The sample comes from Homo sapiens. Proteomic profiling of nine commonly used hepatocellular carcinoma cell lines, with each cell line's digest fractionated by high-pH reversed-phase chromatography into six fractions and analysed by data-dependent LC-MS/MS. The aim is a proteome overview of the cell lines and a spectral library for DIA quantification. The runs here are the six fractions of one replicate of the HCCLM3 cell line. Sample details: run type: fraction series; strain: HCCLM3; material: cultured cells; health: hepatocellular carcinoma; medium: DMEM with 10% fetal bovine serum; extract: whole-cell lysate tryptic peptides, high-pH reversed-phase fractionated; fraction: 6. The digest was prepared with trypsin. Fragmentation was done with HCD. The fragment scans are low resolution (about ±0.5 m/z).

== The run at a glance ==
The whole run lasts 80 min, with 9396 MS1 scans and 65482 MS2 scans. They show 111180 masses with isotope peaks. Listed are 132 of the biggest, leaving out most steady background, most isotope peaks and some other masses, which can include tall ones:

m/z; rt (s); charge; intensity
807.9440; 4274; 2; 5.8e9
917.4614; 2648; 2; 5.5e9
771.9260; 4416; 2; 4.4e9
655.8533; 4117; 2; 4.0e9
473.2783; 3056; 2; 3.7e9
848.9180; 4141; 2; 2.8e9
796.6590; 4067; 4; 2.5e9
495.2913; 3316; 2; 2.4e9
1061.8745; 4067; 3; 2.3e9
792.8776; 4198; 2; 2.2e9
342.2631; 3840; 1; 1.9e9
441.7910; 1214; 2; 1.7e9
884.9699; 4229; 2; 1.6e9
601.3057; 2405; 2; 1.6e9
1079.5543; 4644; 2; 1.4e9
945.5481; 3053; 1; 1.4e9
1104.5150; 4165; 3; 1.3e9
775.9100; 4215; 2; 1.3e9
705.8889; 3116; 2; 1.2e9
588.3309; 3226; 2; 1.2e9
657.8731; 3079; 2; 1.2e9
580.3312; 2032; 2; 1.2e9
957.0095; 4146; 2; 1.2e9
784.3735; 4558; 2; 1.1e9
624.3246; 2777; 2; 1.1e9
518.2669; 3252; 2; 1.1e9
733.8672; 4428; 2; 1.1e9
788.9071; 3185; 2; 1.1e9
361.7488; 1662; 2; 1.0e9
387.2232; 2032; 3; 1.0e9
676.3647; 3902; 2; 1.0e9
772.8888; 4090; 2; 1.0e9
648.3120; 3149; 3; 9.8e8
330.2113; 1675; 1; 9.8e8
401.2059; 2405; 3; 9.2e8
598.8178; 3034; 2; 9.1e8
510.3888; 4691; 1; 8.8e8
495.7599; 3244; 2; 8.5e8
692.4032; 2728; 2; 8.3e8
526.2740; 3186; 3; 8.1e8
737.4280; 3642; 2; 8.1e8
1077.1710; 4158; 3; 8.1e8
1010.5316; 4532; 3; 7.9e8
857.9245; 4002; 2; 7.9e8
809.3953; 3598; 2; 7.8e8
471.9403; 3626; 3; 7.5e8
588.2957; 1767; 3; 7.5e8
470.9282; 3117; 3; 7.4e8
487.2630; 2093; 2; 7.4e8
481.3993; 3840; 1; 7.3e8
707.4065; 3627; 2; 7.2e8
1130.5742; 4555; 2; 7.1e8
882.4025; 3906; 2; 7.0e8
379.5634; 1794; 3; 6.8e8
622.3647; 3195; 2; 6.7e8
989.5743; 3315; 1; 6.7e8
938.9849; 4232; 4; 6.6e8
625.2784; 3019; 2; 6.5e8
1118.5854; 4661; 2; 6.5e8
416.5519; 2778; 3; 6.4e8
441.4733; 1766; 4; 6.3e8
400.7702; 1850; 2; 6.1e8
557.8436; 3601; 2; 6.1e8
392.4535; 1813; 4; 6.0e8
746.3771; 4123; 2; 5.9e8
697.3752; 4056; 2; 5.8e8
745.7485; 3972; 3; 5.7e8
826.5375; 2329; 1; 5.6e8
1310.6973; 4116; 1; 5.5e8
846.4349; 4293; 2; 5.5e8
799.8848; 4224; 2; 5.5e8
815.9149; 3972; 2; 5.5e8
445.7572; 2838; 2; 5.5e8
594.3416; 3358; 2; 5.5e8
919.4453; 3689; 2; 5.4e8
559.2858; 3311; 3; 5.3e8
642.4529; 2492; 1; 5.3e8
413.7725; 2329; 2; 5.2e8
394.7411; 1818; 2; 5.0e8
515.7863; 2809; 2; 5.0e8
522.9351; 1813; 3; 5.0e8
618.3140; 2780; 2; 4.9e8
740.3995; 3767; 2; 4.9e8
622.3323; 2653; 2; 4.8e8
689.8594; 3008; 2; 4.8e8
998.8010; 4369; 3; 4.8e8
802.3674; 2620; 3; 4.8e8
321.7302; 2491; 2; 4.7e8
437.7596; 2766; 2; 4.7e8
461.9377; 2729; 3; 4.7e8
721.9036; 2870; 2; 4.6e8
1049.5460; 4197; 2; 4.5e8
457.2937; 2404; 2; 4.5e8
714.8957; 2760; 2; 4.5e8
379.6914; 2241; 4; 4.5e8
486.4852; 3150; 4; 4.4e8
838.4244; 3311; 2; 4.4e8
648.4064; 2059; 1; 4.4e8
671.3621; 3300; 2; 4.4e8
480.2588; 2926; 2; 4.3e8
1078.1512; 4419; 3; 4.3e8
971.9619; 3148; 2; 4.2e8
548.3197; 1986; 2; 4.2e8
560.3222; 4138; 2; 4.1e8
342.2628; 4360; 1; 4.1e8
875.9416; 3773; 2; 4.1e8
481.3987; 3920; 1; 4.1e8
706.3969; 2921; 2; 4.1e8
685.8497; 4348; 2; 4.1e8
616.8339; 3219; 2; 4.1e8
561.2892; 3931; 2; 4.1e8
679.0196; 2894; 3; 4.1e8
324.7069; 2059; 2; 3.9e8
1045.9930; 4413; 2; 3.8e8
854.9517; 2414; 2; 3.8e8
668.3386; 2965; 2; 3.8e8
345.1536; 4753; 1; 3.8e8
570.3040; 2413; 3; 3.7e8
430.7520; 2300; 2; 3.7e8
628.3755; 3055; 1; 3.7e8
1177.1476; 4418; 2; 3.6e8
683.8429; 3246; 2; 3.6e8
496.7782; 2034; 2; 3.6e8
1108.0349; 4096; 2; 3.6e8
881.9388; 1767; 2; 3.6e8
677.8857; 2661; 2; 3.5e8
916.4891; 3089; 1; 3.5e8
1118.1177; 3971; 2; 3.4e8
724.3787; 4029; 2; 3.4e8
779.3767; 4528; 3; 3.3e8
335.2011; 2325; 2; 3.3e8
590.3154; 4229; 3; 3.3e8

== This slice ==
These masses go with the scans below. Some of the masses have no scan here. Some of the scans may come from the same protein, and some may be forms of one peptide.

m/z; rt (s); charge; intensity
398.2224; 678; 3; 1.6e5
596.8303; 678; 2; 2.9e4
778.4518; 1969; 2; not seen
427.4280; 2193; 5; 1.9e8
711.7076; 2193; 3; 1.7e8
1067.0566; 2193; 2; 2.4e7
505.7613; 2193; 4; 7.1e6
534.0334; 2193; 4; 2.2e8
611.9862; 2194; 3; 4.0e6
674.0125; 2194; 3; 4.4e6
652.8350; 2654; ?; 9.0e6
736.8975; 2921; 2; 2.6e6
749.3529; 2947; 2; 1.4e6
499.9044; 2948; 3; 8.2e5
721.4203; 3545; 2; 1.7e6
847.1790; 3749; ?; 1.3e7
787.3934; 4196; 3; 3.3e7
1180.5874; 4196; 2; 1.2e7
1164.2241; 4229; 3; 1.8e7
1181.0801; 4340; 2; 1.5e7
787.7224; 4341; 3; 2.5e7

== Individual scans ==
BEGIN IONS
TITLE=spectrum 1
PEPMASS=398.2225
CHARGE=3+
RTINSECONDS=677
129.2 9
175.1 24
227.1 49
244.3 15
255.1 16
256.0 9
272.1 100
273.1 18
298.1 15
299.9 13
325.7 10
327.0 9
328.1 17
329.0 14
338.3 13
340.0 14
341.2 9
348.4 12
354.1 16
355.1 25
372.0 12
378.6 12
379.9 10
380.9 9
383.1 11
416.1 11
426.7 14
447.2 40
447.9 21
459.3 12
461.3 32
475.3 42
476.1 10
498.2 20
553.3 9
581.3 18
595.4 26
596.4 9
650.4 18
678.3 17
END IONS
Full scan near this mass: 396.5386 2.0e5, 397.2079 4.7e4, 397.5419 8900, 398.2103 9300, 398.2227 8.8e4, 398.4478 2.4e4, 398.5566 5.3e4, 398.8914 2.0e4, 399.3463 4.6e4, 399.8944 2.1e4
First choice: SRPTRPPEPR
Match confidence: 0.99
Runners-up: nothing close
Source protein: La-related protein 1 (LARP1, Q6PKG0)
Marked peaks: 175.1 = y1, 272.1 = y2, 498.2 = y4, 595.4 = y5, 298.1 = y5(2+), 426.7 = y7(2+), 475.3 = y8(2+), 553.3 = y9(2+), 244.3 = b2, 299.9 = b5(2+), 348.4 = b6(2+), 461.3 = b8(2+), 255.1 = y2-NH3, 227.1 = b2-NH3, 596.4 = y5 isotope

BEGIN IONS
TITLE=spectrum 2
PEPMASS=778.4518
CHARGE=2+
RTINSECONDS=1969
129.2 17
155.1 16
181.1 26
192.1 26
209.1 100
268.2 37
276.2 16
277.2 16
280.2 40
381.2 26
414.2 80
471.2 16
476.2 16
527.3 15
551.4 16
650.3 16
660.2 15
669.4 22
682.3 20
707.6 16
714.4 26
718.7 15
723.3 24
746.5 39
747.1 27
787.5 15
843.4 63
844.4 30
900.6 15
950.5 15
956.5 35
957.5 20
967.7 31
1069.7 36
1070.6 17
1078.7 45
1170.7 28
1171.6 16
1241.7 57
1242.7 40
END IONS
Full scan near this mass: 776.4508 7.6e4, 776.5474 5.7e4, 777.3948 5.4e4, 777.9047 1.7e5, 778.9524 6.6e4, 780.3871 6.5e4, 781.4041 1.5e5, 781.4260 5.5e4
First choice: RQLEM[Oxidation]ILNKPGLK
Match confidence: 0.90
Runners-up: nothing close
Source protein: Aldo-keto reductase family 1 member C1 (AKR1C1, Q04828) (or a close relative)
Marked peaks: 414.2 = y4, 527.3 = b4, 787.5 = b6, 900.6 = b7, 268.2 = b2-NH3, 381.2 = b3-NH3, 129.2 = a1 or y1-H2O

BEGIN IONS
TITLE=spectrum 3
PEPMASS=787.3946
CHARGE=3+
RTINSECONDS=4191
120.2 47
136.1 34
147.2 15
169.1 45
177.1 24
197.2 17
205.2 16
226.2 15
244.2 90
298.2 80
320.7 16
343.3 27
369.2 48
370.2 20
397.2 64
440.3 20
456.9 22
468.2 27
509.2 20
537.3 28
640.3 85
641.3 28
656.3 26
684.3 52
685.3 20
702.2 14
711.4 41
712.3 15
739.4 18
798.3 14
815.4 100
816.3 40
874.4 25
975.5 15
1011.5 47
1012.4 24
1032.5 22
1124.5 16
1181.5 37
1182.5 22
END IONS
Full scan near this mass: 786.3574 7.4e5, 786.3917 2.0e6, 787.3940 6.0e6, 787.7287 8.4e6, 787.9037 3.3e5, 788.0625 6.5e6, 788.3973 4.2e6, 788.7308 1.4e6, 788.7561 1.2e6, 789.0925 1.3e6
First choice: LNDGHFMPVLGFGTYAPAEVPK
Match confidence: 0.99
Runners-up: nothing close
Source protein: Aldo-keto reductase family 1 member C1 (AKR1C1, Q04828) (or a close relative)
Marked peaks: 147.2 = y1, 244.2 = y2, 343.3 = y3, 640.3 = y6, 320.7 = y6(2+), 711.4 = y7, 874.4 = y8, 975.5 = y9, 1032.5 = y10, 537.3 = b5, 684.3 = b6, 815.4 = b7, 456.9 = b8(2+), 1011.5 = b9, 1124.5 = b10, 1181.5 = b11, 226.2 = y2-H2O, 798.3 = b7-NH3, 509.2 = a5, 120.2 = imm F, 136.1 = imm Y, 641.3 = y6 isotope, 685.3 = b6 isotope, 712.3 = y7 isotope, 816.3 = b7 isotope, 1012.4 = b9 isotope, 1182.5 = b11 isotope

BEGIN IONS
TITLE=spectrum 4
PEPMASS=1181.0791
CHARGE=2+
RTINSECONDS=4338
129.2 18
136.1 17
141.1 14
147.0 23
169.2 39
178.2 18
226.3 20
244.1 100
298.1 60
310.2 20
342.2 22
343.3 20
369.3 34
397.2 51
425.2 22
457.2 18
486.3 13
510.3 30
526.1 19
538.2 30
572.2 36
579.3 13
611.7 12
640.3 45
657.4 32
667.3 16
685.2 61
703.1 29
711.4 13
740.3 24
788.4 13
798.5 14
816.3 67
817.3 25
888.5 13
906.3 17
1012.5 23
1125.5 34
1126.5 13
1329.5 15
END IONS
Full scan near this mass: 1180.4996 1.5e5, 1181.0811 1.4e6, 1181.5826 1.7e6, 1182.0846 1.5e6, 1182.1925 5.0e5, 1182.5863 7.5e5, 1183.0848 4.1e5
Relative to scan 3, this peptide measures about 0.98 Da heavier. Shared peaks include scan 3's y1, y2, y6 and y7.
First choice: LN[Deamidated]DGHFMPVLGFGTYAPAEVPK
Match confidence: 0.90
Runners-up: nothing close
Source protein: Aldo-keto reductase family 1 member C1 (AKR1C1, Q04828) (or a close relative)
Marked peaks: 147.0 = y1, 244.1 = y2, 640.3 = y6, 711.4 = y7, 538.2 = b5, 685.2 = b6, 816.3 = b7, 1012.5 = b9, 1125.5 = b10, 1329.5 = b12, 667.3 = b6-H2O, 510.3 = a5, 657.4 = a6, 788.4 = a7, 136.1 = imm Y, 817.3 = b7 isotope, 1126.5 = b10 isotope

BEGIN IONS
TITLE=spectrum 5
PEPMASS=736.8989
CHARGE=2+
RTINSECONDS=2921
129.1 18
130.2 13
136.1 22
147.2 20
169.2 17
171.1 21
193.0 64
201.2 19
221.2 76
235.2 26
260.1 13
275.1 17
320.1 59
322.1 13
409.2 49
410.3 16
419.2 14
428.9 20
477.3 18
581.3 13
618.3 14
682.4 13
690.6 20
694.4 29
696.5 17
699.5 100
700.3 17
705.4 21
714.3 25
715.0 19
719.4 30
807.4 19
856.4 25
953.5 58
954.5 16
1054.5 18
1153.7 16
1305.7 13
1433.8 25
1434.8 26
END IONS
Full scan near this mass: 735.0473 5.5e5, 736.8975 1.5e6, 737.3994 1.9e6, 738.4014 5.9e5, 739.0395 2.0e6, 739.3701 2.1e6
First choice: GYVVTPHTMNLLK
Match confidence: 0.99
Runners-up: nothing close
Source protein: Glutamine--tRNA ligase (QARS1, P47897)
Marked peaks: 147.2 = y1, 260.1 = y2, 618.3 = y5, 719.4 = y6, 856.4 = y7, 428.9 = y7(2+), 953.5 = y8, 477.3 = y8(2+), 1054.5 = y9, 1153.7 = y10, 221.2 = b2, 320.1 = b3, 419.2 = b4, 129.1 = y1-H2O, 699.5 = y12-H2O(2+), 193.0 = a2, 136.1 = imm Y, 954.5 = y8 isotope

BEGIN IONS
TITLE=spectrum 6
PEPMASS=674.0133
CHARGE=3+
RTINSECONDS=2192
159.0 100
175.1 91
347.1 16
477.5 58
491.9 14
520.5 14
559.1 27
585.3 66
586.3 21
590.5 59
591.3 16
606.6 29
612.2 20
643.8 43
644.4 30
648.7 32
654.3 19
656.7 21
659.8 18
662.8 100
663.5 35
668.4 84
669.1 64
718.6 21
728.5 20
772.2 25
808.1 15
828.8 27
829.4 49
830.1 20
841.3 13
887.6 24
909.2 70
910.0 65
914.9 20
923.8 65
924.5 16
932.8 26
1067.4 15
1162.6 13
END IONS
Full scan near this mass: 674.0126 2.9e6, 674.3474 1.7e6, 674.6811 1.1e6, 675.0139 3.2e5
First choice: WC[Carbamidomethyl]NSHRPELVRPALER
Match confidence: 0.85
Runners-up: nothing close
Source protein: Aldo-keto reductase family 1 member C1 (AKR1C1, Q04828)
Marked peaks: 175.1 = y1, 585.3 = y5, 477.5 = y8(2+), 590.5 = y10(2+), 491.9 = y12(3+), 559.1 = y14(3+), 612.2 = y15(3+), 347.1 = b2, 841.3 = b6, 1067.4 = b8, 718.6 = b11(2+), 923.8 = b15(2+), 828.8 = y14-H2O(2+) or y14-NH3(2+), 914.9 = b15-NH3(2+) or b15-H2O(2+), 1162.6 = b9-H2O or y10-NH3, 159.0 = imm W, 586.3 = y5 isotope

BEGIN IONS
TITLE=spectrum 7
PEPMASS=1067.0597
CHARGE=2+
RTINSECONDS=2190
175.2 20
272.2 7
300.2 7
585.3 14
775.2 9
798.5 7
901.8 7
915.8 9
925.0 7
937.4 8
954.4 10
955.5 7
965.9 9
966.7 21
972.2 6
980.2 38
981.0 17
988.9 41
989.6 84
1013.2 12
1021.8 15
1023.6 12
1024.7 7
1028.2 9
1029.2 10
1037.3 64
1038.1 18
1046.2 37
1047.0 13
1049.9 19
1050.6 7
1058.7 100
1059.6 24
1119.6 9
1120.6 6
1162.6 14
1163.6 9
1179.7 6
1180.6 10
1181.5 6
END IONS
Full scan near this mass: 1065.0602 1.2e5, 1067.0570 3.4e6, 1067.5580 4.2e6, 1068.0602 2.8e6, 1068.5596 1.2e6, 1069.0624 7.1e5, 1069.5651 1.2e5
Relative to scan 6, the neutral mass is about 113.09 Da heavier. The two peak together, so the shorter may have broken off the longer in the ion source. The peaks in common include that scan's y1 and y5. Shifted by that mass, divided by the ion's charge: that scan's b6 to 954.4 (b7 here), b8 to 1180.6 (b9 here), b11(2+) to 775.2 (b12(2+) here), b15(2+) to 980.2 (b16(2+) here).
First choice: LWC[Carbamidomethyl]NSHRPELVRPALER
Match confidence: 0.90
Runners-up: nothing close
Source protein: Aldo-keto reductase family 1 member C1 (AKR1C1, Q04828)
Marked peaks: 175.2 = y1, 585.3 = y5, 1179.7 = y10, 300.2 = b2, 798.5 = b6, 954.4 = b7, 1180.6 = b9, 775.2 = b12(2+), 915.8 = b15(2+), 980.2 = b16(2+), 937.4 = b7-NH3, 272.2 = a2, 1023.6 = a8, 1162.6 = b9-H2O or y10-NH3, 955.5 = b7 isotope, 1181.5 = b9 isotope

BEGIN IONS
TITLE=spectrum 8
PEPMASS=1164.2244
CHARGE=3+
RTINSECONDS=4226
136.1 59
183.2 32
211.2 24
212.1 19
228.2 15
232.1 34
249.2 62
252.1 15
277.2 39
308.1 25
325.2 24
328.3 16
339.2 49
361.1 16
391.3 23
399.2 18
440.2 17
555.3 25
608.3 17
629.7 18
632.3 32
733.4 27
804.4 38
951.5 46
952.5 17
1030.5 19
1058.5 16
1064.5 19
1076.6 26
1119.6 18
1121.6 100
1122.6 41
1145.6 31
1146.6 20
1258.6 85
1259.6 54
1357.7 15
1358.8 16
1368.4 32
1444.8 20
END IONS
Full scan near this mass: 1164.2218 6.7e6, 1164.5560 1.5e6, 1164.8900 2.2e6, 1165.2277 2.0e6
First choice: YLNPLQTDAAENNVC[Carbamidomethyl]DINSVHGLFATGTIEGR at M+1
Match confidence: 0.80
Runners-up: nothing close
Source protein: Nucleolar protein 10 (NOL10, Q9BSC4), if the peptide is right
Marked peaks: 232.1 = y2, 361.1 = y3, 632.3 = y6, 733.4 = y7, 804.4 = y8, 951.5 = y9, 1064.5 = y10, 1121.6 = y11, 1258.6 = y12, 629.7 = y12(2+), 1357.7 = y13, 1444.8 = y14, 277.2 = b2, 391.3 = b3, 249.2 = a2, 136.1 = imm Y, 952.5 = y9 isotope, 1122.6 = y11 isotope, 1259.6 = y12 isotope, 1358.8 = y13 isotope

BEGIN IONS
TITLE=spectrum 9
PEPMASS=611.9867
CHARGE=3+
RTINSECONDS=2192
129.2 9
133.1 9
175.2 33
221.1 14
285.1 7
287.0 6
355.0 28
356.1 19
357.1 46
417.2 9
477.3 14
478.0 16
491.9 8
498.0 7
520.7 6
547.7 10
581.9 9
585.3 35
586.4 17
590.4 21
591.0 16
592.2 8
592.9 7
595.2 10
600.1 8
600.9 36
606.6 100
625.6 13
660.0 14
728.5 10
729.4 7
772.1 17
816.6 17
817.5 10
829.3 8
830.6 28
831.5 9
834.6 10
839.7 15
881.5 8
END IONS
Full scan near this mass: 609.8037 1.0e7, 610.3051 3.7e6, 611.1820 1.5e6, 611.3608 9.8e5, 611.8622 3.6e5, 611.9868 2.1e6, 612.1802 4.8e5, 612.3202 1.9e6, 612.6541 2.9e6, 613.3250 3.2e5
Relative to scan 6, this peptide measures about 186.08 Da lighter. The two peak together, so the shorter may have broken off the longer in the ion source. Recurring here: scan 6's y1, y5, y8(2+), y10(2+) and y12(3+). Moved by the same mass, divided by the ion's charge: that scan's b8 to 881.5 (b7 here), b11(2+) to 625.6 (b10(2+) here), b15(2+) to 830.6 (b14(2+) here).
First choice: C[Carbamidomethyl]NSHRPELVRPALER
Match confidence: 0.99
Runners-up: nothing close
Source protein: Aldo-keto reductase family 1 member C1 (AKR1C1, Q04828)
Marked peaks: 175.2 = y1, 417.2 = y3, 585.3 = y5, 477.3 = y8(2+), 590.4 = y10(2+), 491.9 = y12(3+), 520.7 = y13(3+), 881.5 = b7, 498.0 = b8(2+), 547.7 = b9(2+), 625.6 = b10(2+), 830.6 = b14(2+), 133.1 = a1, 586.4 = y5 isotope

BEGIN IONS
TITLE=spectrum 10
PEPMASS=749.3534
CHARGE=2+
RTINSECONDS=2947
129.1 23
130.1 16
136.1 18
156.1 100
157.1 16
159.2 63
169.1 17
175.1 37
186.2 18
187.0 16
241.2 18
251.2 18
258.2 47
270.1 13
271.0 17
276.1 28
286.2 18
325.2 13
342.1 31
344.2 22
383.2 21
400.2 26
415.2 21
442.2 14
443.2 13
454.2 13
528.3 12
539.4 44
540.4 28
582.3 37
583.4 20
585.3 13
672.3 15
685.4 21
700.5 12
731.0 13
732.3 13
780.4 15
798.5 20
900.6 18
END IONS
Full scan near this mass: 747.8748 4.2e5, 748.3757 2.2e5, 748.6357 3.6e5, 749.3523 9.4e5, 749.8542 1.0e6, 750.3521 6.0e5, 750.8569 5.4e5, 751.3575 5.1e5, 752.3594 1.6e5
First choice: WVNYHLTNAGWH
Match confidence: 0.99
Runners-up: nothing close
Source protein: Plastin-1 (PLS1, Q14651)
Marked peaks: 156.1 = y1, 342.1 = y2, 685.4 = y6, 798.5 = y7, 286.2 = b2, 400.2 = b3, 780.4 = y7-H2O, 383.2 = b3-NH3, 258.2 = a2, 672.3 = a5, 136.1 = imm Y

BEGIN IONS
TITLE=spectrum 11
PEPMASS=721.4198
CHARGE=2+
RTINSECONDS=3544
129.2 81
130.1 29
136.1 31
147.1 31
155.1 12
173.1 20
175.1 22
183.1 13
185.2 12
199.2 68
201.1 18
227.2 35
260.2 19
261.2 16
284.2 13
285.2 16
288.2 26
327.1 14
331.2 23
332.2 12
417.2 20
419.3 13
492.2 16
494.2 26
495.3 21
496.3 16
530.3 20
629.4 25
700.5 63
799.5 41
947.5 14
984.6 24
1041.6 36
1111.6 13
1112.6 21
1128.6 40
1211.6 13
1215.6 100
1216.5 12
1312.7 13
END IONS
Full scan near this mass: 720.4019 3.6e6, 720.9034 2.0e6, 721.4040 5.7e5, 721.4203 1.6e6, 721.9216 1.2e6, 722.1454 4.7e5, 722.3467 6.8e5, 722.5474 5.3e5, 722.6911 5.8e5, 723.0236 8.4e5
First choice: LLSSGGQVAVLELR
Match confidence: 0.99
Runners-up: nothing close
Source protein: Isoform 3 of Coronin-7 (CORO7, P57737-3) (or a close relative)
Marked peaks: 175.1 = y1, 288.2 = y2, 417.2 = y3, 530.3 = y4, 629.4 = y5, 700.5 = y6, 799.5 = y7, 984.6 = y9, 1041.6 = y10, 1128.6 = y11, 1215.6 = y12, 227.2 = b2, 1111.6 = y11-NH3, 199.2 = a2, 1216.5 = y12 isotope

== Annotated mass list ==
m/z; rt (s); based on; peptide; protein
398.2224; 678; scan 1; SRPTRPPEPR; LARP1
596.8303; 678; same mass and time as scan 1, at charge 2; SRPTRPPEPR; LARP1
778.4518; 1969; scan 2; RQLEM[Oxidation]ILNKPGLK; AKR1C1 (or a close relative)
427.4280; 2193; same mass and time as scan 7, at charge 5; LWC[Carbamidomethyl]NSHRPELVRPALER; AKR1C1
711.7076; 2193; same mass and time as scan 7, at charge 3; LWC[Carbamidomethyl]NSHRPELVRPALER; AKR1C1
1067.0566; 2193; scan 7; LWC[Carbamidomethyl]NSHRPELVRPALER; AKR1C1
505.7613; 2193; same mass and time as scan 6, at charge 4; WC[Carbamidomethyl]NSHRPELVRPALER; AKR1C1
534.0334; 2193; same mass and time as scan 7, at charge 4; LWC[Carbamidomethyl]NSHRPELVRPALER; AKR1C1
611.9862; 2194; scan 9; C[Carbamidomethyl]NSHRPELVRPALER; AKR1C1
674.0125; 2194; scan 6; WC[Carbamidomethyl]NSHRPELVRPALER; AKR1C1
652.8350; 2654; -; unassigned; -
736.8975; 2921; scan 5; GYVVTPHTMNLLK; QARS1
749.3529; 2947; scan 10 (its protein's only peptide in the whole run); WVNYHLTNAGWH; PLS1 (rests on one peptide)
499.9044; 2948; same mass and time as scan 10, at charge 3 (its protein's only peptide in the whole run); WVNYHLTNAGWH; PLS1 (rests on one peptide)
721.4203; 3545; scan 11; LLSSGGQVAVLELR; CORO7 (or a close relative)
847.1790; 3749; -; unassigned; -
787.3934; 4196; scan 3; LNDGHFMPVLGFGTYAPAEVPK; AKR1C1 (or a close relative)
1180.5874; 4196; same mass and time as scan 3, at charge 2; LNDGHFMPVLGFGTYAPAEVPK; AKR1C1 (or a close relative)
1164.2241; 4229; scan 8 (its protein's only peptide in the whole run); YLNPLQTDAAENNVC[Carbamidomethyl]DINSVHGLFATGTIEGR at M+1 (uncertain); NOL10, if the peptide is right (rests on one peptide)
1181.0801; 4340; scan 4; LN[Deamidated]DGHFMPVLGFGTYAPAEVPK; AKR1C1 (or a close relative)
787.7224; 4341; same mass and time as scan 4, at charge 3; LN[Deamidated]DGHFMPVLGFGTYAPAEVPK; AKR1C1 (or a close relative)

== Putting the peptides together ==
- Scans 2, 3, 4, 6, 7 and 9: 5 peptides of Aldo-keto reductase family 1 member C1 (AKR1C1, Q04828). These scans cover residues 10-31, 85-101 and 171-183 of its 323 residues. 2 of the peptides could also come from a close relative.